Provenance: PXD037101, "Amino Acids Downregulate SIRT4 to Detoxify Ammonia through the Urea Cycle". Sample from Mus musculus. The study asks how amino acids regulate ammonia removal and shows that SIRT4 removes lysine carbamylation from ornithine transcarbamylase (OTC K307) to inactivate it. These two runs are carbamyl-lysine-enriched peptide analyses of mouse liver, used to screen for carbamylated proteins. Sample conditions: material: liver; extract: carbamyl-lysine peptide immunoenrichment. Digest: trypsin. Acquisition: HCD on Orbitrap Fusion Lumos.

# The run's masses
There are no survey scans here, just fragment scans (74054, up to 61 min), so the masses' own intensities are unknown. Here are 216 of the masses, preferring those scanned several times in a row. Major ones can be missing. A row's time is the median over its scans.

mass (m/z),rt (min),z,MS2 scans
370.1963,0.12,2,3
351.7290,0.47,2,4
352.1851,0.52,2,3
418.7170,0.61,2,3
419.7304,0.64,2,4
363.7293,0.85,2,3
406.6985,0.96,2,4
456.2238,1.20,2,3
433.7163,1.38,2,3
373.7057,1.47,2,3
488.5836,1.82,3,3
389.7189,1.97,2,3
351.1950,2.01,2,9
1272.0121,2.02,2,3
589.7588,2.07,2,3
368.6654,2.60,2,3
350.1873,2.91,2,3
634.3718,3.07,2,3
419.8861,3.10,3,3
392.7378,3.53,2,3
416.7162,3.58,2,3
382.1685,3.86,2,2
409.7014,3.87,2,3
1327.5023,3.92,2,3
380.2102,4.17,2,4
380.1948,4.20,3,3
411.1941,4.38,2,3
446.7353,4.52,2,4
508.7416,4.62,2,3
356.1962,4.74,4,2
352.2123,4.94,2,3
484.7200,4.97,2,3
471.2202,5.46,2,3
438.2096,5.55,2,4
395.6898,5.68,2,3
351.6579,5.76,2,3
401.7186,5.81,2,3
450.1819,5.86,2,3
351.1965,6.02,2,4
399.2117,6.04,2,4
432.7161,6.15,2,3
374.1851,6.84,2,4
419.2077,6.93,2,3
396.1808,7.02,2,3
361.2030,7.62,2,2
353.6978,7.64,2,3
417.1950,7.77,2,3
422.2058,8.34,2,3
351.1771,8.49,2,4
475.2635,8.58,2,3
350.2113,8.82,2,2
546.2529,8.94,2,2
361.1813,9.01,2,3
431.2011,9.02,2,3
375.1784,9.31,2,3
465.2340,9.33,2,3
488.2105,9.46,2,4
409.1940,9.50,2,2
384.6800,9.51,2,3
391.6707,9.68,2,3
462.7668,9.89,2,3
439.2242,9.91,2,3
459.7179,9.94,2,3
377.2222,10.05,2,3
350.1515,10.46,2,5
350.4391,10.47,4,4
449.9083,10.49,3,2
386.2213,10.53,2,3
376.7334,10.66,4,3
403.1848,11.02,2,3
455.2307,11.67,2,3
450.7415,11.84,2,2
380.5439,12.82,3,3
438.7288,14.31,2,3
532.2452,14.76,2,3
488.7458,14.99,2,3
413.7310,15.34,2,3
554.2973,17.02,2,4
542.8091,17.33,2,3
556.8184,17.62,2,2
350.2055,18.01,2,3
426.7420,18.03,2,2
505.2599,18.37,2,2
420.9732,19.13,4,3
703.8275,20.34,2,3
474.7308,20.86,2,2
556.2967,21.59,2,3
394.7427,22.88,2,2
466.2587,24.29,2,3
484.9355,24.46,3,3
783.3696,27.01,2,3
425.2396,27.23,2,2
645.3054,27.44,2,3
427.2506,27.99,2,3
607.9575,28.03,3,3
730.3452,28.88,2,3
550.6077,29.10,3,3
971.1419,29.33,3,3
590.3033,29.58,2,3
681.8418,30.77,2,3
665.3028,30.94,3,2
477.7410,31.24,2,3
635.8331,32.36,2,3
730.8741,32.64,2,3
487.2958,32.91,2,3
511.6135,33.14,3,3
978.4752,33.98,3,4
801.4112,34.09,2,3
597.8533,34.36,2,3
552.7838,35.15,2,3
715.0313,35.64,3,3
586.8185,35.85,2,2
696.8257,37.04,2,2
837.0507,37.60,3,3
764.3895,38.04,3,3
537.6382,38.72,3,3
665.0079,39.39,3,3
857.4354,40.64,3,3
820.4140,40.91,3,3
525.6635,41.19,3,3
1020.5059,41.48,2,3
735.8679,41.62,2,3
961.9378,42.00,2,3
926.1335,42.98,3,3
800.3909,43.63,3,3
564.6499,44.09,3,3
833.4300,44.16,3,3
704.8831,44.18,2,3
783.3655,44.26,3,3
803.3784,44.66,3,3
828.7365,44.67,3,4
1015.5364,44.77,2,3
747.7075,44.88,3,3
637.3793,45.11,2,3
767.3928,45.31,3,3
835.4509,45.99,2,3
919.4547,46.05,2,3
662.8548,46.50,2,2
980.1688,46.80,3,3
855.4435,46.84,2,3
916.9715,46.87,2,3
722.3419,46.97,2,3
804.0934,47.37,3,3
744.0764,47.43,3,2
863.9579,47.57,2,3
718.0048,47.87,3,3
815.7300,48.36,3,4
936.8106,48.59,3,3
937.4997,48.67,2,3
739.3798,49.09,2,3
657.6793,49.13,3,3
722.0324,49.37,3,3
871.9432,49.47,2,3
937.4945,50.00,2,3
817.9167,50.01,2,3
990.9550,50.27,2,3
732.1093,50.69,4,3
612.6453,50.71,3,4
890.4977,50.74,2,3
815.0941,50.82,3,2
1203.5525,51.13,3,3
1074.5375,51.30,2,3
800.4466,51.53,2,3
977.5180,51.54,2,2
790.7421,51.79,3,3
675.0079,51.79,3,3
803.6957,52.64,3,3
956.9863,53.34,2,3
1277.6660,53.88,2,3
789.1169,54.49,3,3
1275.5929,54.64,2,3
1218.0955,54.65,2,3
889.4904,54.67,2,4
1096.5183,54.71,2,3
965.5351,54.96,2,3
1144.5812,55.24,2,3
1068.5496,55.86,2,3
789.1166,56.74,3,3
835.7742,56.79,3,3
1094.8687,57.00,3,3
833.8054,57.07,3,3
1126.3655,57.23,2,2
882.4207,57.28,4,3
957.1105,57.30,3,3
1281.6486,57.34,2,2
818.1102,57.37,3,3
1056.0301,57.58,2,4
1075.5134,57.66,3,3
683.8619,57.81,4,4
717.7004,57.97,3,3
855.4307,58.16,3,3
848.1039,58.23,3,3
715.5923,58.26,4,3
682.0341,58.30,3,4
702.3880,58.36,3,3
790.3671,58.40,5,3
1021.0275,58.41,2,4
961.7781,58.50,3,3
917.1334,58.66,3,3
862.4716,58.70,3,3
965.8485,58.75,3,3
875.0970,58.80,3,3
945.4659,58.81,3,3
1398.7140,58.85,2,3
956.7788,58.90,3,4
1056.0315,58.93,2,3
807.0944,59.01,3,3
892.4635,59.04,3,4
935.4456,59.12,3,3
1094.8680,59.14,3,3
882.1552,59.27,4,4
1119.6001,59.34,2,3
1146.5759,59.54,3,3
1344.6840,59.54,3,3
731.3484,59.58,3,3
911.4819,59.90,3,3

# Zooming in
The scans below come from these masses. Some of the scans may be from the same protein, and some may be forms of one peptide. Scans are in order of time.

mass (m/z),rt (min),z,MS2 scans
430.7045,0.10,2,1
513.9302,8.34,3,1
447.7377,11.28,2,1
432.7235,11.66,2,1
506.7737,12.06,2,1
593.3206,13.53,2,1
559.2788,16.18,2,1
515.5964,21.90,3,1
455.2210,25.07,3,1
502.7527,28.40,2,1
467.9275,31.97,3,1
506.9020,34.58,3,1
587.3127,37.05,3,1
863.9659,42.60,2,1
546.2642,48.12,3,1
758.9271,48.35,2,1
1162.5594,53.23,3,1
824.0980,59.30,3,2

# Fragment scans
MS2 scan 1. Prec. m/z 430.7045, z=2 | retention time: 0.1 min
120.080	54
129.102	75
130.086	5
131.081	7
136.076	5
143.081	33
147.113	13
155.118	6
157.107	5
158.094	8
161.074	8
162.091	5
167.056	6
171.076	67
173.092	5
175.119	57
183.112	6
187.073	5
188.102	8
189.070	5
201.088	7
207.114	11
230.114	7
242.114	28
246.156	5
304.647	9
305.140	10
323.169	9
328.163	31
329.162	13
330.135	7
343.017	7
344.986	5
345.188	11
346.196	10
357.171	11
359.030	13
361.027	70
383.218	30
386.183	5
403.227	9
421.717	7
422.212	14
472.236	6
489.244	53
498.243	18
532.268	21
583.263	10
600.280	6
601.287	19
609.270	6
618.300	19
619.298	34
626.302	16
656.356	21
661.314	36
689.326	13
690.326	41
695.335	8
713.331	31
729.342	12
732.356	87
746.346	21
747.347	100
Peak labels: 175.12 y1; 120.08 F immonium; 713.33 y6; 383.22 y3; 498.24 y4; 626.30 y5; 357.17 y6^2; 207.11 a2; 305.14 y5-NH3^2; 304.65 y5-H2O^2; 158.09 y1-NH3; 609.27 y5-NH3; 246.16 y2; 157.11 y1-H2O
Best hit: FSQDHAR (99%)

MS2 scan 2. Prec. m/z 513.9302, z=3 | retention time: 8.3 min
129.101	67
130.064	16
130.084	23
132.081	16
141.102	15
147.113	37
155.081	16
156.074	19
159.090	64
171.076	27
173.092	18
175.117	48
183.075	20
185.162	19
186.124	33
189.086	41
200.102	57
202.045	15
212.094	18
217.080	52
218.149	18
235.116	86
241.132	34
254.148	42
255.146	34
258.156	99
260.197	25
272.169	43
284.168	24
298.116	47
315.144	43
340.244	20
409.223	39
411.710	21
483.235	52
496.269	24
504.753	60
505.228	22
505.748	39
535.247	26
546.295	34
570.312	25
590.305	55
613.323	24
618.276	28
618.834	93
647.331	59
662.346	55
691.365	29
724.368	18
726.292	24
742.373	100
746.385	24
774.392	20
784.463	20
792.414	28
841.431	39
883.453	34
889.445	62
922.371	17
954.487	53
Peak labels: 618.83 y10^2; 647.33 y5; 662.35 y11^2; 954.49 y8; 217.08 b2; 175.12 y1; 272.17 y2; 189.09 a2; 409.22 y3; 255.15 y2-NH3; 883.45 y7; 546.30 y4; 570.31 y9^2; 746.39 y6
Best hit: TDSPK[Carbamidomethyl]AHVTHHPR (90%)

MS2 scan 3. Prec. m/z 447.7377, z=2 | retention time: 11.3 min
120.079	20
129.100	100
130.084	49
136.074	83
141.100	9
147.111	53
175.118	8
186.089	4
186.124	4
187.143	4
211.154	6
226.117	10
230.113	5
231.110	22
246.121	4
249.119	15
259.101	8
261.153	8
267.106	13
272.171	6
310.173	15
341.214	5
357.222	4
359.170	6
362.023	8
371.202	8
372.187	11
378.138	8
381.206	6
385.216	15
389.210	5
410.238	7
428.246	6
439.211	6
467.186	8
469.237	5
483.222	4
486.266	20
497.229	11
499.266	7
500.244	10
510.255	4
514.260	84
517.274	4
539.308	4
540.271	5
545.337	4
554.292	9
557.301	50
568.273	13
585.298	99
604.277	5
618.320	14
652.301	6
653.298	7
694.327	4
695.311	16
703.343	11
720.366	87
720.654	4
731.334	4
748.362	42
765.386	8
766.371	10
Peak labels: 129.10 y1-H2O; 585.30 b5; 720.37 y6-H2O; 514.26 b4; 136.07 Y immonium; 147.11 y1; 557.30 a5; 130.08 y1-NH3; 748.36 b6; 486.27 a4; 249.12 b4-NH3^2; 310.17 y2; 385.22 b3; 568.27 b5-NH3; 497.23 b4-NH3; 381.21 y3; 357.22 a3; 731.33 b6-NH3; 510.26 y4
Best hit: RVEEAYK (95%)

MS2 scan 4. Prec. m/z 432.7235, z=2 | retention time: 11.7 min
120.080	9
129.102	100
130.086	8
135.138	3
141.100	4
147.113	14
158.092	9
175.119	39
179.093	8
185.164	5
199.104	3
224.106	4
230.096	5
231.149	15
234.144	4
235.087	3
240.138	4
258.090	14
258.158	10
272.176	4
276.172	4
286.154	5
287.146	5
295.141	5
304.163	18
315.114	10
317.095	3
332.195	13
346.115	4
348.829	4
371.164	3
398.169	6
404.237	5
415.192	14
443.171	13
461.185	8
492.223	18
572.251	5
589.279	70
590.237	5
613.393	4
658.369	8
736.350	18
Peak labels: 129.10 y1-H2O; 589.28 y5; 736.35 y6; 492.22 y4; 147.11 y1; 443.17 int PC[Carbamidomethyl]GQ; 332.20 y3; 258.16 b2-H2O; 315.11 int PC[Carbamidomethyl]G; 120.08 F immonium; 130.09 y1-NH3; 572.25 y5-NH3; 295.14 y5^2; 276.17 b2
Best hit: KFPC[Carbamidomethyl]GQK (99%)

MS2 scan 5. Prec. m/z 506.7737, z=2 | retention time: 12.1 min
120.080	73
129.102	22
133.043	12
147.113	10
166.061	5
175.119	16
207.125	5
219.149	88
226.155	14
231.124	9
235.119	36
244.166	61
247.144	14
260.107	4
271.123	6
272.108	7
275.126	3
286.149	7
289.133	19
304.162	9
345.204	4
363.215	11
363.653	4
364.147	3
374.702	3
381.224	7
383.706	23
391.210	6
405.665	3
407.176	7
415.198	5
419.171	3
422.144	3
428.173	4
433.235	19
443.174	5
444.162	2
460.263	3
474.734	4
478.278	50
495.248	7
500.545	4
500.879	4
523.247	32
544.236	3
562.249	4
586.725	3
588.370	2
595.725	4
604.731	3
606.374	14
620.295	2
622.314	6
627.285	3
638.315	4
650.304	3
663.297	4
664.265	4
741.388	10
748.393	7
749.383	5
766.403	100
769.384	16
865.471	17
Peak labels: 766.40 y6; 219.15 a2; 120.08 F immonium; 244.17 y2; 478.28 y4; 235.12 int PH; 523.25 int C[Carbamidomethyl]KPH; 383.71 y6^2; 129.10 y1-H2O; 289.13 int C[Carbamidomethyl]K; 433.24 y7^2; 865.47 y7; 769.38 b6; 247.14 b2; 606.37 y5; 226.16 y2-H2O; 133.04 C(cam) immonium; 363.22 y3-H2O; 147.11 y1; 741.39 a6; 381.22 y3; 407.18 b3; 749.38 y6-NH3; 207.13 int PH-CO; 260.11 int VC[Carbamidomethyl]; 460.26 y4-H2O
Best hit: FVC[Carbamidomethyl]KPHPK (99%)

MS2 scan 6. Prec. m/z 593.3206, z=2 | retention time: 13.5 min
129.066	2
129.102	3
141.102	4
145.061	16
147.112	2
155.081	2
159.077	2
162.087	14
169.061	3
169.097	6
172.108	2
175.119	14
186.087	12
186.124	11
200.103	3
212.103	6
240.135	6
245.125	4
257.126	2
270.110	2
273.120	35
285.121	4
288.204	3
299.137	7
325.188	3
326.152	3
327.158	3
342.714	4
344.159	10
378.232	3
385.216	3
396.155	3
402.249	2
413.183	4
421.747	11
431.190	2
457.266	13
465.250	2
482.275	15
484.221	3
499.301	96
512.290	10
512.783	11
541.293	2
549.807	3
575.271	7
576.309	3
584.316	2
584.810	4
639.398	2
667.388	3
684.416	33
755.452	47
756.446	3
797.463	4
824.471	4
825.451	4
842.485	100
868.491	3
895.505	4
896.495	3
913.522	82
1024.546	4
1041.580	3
Peak labels: 842.49 y7; 755.45 y6; 175.12 y1; 186.09 b2; 421.75 y7^2; 344.16 b4; 824.47 y7-H2O; 825.45 y7-NH3; 584.81 precursor-NH3^2; 413.18 b5-H2O; 169.06 b2-NH3; 378.23 y6^2; 584.32 precursor-H2O^2; 431.19 b5
Best hit: QGGTSLIWAPR (65%)

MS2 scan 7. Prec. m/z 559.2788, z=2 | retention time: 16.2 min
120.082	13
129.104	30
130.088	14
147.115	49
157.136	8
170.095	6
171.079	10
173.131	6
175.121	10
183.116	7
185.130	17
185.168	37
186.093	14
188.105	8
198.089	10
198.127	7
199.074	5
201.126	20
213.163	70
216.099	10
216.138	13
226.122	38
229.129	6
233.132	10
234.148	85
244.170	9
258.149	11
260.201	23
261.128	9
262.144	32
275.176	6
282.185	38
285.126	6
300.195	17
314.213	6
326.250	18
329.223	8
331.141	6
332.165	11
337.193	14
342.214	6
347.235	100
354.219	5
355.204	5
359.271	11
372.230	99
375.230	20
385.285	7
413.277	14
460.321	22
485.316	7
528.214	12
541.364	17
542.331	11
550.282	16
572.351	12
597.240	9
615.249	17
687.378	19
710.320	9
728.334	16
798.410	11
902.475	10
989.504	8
Peak labels: 372.23 y3; 147.12 y1; 129.10 y1-H2O; 687.38 y6; 615.25 b6-H2O; 728.33 b7-H2O; 550.28 precursor-H2O^2; 130.09 y1-NH3; 572.35 y5; 528.21 b5-H2O; 798.41 y7-NH3; 258.15 y2-NH3; 902.48 y8; 216.10 b2; 198.09 b2-H2O; 989.50 y9; 188.11 a2; 485.32 y4; 275.18 y2; 285.13 b3-H2O; 199.07 b2-NH3; 354.22 y3-H2O; 355.20 y3-NH3
Best hit: QSSQDSLPQK (99%)

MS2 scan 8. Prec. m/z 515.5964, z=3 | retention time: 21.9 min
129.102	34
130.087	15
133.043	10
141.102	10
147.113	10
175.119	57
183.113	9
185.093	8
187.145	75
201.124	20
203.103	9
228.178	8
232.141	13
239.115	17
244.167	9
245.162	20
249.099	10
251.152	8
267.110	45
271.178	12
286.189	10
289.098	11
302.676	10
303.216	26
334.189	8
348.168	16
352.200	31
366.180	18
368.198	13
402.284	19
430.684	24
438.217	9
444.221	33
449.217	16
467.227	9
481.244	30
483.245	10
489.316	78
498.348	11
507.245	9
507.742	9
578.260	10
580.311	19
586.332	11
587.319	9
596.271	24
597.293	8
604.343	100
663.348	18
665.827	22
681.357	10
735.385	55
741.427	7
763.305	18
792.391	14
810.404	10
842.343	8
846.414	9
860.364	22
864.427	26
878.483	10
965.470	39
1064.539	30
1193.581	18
Peak labels: 604.34 y5; 489.32 y4; 187.15 a2; 175.12 y1; 735.39 y6; 267.11 int HE; 965.47 y8; 444.22 y11^3; 352.20 b3; 481.24 b4; 1064.54 y9; 303.22 y2; 864.43 y7; 665.83 y11^2; 245.16 y4^2; 201.12 int VT; 402.28 y3; 580.31 b5; 1193.58 y10; 366.18 int HEV; 663.35 b6-H2O; 239.12 int HE-CO; 348.17 int HEV-H2O; 792.39 b7-H2O; 368.20 y6^2; 586.33 y5-H2O; 249.10 int HE-H2O; 810.40 b7; 483.25 y8^2; 302.68 y5^2; 681.36 b6; 286.19 y2-NH3; 467.23 int HEVT; 846.41 y7-H2O; 183.11 int VT-H2O; 587.32 y5-NH3; 597.29 y10^2; 251.15 int IH; 334.19 b3-H2O
Best hit: TIHEVTEMDSVKR (99%)

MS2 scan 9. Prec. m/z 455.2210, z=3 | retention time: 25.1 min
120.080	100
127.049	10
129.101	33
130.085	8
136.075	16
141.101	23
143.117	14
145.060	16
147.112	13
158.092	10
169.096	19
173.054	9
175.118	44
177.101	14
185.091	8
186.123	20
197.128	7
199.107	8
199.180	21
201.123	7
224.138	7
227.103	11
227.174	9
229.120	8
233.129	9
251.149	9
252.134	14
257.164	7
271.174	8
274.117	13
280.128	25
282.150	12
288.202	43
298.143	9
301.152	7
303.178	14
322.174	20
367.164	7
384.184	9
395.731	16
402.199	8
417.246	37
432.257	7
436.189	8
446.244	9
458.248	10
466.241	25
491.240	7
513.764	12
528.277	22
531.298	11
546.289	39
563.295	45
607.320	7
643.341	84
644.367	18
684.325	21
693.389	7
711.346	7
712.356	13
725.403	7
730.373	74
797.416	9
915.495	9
Peak labels: 120.08 F immonium; 643.34 y5; 730.37 y6; 175.12 y1; 288.20 y2; 546.29 y4; 417.25 y3; 528.28 y4-H2O; 322.17 y5^2; 145.06 a2; 712.36 y6-H2O; 513.76 y8-H2O^2; 227.10 int PE; 458.25 y7^2; 158.09 y1-NH3; 173.05 b2; 915.50 y7; 384.18 int EK[Carbamidomethyl]S-H2O; 402.20 int EK[Carbamidomethyl]S; 185.09 int SP; 199.11 int PE-CO; 271.17 y2-NH3
Best hit: DGFEK[Carbamidomethyl]SPEELR (90%)

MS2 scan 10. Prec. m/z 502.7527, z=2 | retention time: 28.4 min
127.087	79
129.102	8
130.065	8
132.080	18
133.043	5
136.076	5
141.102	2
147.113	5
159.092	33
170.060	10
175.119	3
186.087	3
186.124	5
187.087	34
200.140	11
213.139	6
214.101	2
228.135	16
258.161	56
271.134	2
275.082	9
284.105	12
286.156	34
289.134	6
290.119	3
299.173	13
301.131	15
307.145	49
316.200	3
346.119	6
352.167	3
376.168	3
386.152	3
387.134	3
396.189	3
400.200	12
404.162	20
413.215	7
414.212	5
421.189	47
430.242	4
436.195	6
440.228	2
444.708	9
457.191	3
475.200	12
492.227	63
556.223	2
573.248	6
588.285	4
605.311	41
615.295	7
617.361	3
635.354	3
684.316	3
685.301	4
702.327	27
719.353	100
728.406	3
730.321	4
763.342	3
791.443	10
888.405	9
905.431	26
Peak labels: 719.35 y6; 492.23 y4; 258.16 a2; 307.15 y2; 421.19 y3; 605.31 y5; 286.16 b2; 159.09 W immonium; 702.33 y6-NH3; 905.43 y7; 404.16 y3-NH3; 228.14 int NL; 301.13 int WN; 299.17 int NLA; 400.20 b3; 475.20 y4-NH3; 200.14 int NL-CO; 444.71 y7-NH3^2; 275.08 int NC[Carbamidomethyl]; 888.41 y7-NH3; 129.10 y1-H2O; 413.22 int NLAN; 346.12 int ANC[Carbamidomethyl]; 289.13 y2-H2O; 133.04 C(cam) immonium; 147.11 y1; 588.29 y5-NH3; 290.12 y2-NH3; 186.09 int AN
Best hit: VWNLANC[Carbamidomethyl]K (99%)

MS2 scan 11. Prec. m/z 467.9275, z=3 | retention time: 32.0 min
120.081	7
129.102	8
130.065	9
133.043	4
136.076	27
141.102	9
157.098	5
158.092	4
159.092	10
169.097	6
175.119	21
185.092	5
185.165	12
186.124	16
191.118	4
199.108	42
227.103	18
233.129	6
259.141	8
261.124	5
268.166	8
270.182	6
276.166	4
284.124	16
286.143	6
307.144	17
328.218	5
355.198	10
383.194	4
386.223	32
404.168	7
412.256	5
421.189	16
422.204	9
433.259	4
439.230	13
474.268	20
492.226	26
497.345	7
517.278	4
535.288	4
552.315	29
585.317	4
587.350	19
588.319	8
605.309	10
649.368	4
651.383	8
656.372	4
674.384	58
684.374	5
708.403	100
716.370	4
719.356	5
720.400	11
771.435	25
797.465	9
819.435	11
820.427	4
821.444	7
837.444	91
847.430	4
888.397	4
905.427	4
Peak labels: 492.23 y4; 307.14 y2; 421.19 y3; 605.31 y5; 159.09 W immonium; 797.47 b6; 129.10 y1-H2O; 497.35 b4; 270.18 b2; 719.36 y6; 888.40 y7-NH3; 905.43 y7; 133.04 C(cam) immonium
Best hit: [Carbamidomethyl]-LVKVWNLANC[Carbamidomethyl]K (20%) or LVK[Carbamidomethyl]VWNLANC[Carbamidomethyl]K (10%)
The peaks do not settle the modification site.

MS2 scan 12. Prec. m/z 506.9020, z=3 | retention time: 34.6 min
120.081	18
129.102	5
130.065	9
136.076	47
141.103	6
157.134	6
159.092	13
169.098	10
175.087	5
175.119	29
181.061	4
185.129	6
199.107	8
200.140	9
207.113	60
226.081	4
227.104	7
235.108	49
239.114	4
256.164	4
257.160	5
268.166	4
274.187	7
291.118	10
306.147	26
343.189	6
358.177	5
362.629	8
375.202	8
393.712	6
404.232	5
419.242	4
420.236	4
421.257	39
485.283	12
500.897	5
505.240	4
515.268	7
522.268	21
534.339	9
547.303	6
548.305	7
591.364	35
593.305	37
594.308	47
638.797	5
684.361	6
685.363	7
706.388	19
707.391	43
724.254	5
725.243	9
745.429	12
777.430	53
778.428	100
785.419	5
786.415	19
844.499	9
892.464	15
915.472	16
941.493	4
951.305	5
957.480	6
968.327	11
Peak labels: 777.43 y6; 421.26 y3; 591.36 y5; 175.12 y1; 120.08 F immonium; 892.46 y7; 159.09 W immonium; 968.33 b8-NH3; 534.34 y4; 362.63 b6-H2O^2; 515.27 y8^2; 274.19 y2; 404.23 y3-NH3; 724.25 b6-H2O; 638.80 y10^2; 500.90 precursor-H2O^3; 257.16 y2-NH3; 226.08 b2-NH3
Best hit: QNC[Carbamidomethyl]SHDWGIFVR (99%)
Likely co-fragmented peptide: AYALAFAER (2+), giving 235.11 b2; 306.15 b3; 522.27 y4; 593.31 y5; 706.39 y6

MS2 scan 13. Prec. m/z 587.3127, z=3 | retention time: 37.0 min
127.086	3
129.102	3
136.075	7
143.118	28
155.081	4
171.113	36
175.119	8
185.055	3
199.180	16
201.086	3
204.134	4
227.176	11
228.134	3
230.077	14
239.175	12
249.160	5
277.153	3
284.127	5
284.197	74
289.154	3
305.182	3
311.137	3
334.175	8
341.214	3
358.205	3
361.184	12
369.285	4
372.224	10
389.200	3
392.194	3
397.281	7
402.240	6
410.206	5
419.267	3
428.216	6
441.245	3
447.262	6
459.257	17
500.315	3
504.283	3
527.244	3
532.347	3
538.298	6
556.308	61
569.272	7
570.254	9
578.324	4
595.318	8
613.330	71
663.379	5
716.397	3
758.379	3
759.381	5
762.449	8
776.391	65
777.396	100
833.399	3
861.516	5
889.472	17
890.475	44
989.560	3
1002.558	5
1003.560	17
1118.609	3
Peak labels: 230.08 b2; 372.22 y3; 762.45 y6; 136.08 Y immonium; 861.52 y7; 663.38 y5; 989.56 y8; 716.40 y12^2; 311.14 b3-H2O; 129.10 y1-H2O; 500.32 y4; 1118.61 y9
Best hit: DNVAELEQVVYKPQK (90%)

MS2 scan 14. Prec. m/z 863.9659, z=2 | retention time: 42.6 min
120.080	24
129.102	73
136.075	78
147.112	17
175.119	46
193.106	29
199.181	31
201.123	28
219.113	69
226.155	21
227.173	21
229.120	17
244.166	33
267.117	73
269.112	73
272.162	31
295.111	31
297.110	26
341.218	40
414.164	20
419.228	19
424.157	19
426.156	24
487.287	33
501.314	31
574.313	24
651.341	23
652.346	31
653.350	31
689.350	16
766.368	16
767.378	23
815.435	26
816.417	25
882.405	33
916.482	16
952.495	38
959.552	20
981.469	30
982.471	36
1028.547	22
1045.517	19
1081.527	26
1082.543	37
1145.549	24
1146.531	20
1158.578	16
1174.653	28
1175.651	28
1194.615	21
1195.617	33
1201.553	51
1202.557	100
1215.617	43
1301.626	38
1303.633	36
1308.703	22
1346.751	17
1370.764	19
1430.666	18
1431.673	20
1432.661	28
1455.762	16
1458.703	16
Peak labels: 129.10 y1-H2O; 1215.62 y12; 487.29 y5; 199.18 a2; 574.31 y6; 227.17 b2; 1045.52 y10; 147.11 y1; 689.35 y7; 916.48 y9; 1158.58 y11
Best hit: LLEGVGLENLDSPAATK (90%)

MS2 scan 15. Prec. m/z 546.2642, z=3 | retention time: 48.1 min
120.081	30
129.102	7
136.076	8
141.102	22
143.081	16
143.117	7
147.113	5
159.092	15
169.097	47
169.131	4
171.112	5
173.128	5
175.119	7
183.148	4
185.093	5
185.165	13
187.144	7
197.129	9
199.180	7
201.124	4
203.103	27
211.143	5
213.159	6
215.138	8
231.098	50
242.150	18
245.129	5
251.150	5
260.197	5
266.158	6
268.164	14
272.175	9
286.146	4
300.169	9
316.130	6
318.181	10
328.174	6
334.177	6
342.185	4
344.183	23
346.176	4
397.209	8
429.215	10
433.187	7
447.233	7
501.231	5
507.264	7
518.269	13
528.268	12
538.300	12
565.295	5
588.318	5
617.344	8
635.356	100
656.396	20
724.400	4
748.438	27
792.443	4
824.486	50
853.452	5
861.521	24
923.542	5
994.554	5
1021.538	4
Peak labels: none
Best hit: unidentified

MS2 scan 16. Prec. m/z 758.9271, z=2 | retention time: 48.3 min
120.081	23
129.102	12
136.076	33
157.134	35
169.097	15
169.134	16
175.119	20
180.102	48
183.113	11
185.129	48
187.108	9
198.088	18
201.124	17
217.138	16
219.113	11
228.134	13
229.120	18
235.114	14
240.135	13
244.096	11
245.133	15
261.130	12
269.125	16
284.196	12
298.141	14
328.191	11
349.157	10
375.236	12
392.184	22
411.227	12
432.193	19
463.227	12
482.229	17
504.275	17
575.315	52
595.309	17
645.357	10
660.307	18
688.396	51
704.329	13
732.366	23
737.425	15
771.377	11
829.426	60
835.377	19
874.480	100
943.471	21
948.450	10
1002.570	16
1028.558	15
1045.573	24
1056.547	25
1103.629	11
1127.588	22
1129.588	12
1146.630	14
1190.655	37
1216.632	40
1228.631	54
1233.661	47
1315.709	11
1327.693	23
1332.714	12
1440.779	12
Peak labels: 874.48 y7; 575.32 y5; 688.40 y6; 185.13 b2; 1233.66 y10; 1216.63 y10-NH3; 157.13 a2; 1045.57 y8; 175.12 y1; 504.28 y4; 1028.56 y8-NH3; 1146.63 y9; 375.24 y3; 1332.71 y11; 1129.59 y9-NH3; 284.20 b3; 1315.71 y11-NH3
Best hit: ALVSTK[Carbamyl]WLAESIR (90%)

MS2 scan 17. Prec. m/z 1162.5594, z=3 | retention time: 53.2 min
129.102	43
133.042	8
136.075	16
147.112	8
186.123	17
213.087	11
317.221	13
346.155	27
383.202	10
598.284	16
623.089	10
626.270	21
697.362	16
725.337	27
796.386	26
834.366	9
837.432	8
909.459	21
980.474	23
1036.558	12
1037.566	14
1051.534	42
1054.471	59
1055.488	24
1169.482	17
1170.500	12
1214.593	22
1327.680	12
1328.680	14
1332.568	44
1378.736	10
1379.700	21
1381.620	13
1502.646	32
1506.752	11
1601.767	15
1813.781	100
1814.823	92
Peak labels: 1054.47 y8; 1332.57 y10; 129.10 a2; 1051.53 b11; 1502.65 y12; 346.16 int C[Carbamidomethyl]GK; 725.34 b7; 796.39 b8; 1214.59 b12; 909.46 b9; 626.27 b6; 186.12 int GK; 1169.48 y9; 136.08 Y immonium; 1328.68 b13 M+1; 1327.68 b13; 213.09 int PD; 133.04 C(cam) immonium
Best hit: GVTAC[Carbamidomethyl]HVALAAYLC[Carbamidomethyl]GKPDVAVYDGSWSEWFR (90%)

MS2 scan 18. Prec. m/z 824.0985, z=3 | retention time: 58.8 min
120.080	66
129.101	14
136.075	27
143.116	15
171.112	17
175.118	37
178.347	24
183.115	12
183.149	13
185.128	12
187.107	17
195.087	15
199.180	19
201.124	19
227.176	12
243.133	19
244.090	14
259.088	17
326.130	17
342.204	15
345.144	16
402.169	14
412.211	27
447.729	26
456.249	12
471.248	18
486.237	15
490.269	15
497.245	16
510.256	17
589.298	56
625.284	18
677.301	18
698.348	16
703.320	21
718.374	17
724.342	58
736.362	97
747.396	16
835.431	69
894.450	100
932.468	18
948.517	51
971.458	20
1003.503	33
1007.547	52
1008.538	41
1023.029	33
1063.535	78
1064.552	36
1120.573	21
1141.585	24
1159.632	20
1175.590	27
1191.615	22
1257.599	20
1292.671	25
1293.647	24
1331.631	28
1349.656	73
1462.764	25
Peak labels: none
Best hit: no confident match

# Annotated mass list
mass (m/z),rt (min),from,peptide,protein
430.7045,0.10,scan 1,FSQDHAR,Dnajc13
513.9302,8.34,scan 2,TDSPK[Carbamidomethyl]AHVTHHPR,H2-D1 (or a close relative)
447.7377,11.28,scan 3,RVEEAYK,Cert1
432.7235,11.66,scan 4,KFPC[Carbamidomethyl]GQK,Rigi
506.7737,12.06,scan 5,FVC[Carbamidomethyl]KPHPK,Rigi
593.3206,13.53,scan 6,QGGTSLIWAPR (uncertain),"Cfap44, if the peptide is right"
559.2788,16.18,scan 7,QSSQDSLPQK,Man2a1
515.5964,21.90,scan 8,TIHEVTEMDSVKR,Eppk1
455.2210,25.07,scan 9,DGFEK[Carbamidomethyl]SPEELR,Tst
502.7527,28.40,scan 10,VWNLANC[Carbamidomethyl]K,Rack1
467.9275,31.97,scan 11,[Carbamidomethyl]-LVKVWNLANC[Carbamidomethyl]K (only a guess),"Rack1, if the peptide is right"
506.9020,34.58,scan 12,QNC[Carbamidomethyl]SHDWGIFVR,Rigi
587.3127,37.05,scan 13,DNVAELEQVVYKPQK,Rigi
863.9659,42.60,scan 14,LLEGVGLENLDSPAATK,Dnajc13
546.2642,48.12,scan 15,not assigned,-
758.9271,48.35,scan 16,ALVSTK[Carbamyl]WLAESIR,Tst
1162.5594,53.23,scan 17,GVTAC[Carbamidomethyl]HVALAAYLC[Carbamidomethyl]GKPDVAVYDGSWSEWFR,Tst
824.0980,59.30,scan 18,not assigned,-

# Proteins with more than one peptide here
- Scans 1 and 14: 2 peptides of DnaJ heat shock protein family (Hsp40) member C13 (Dnajc13, D4AFX7). These scans cover residues 770-776 and 2145-2161 of its 2248 residues.
- Scans 4, 5, 12 and 13: 4 peptides of Antiviral innate immune response receptor RIG-I (Rigi, Q6Q899). These scans cover residues 285-291, 445-459, 843-850 and 868-879 of its 926 residues.
- Scans 9, 16 and 17: 3 peptides of Thiosulfate sulfurtransferase (Tst, P52196). These scans cover residues 9-21, 220-230 and 251-281 of its 297 residues.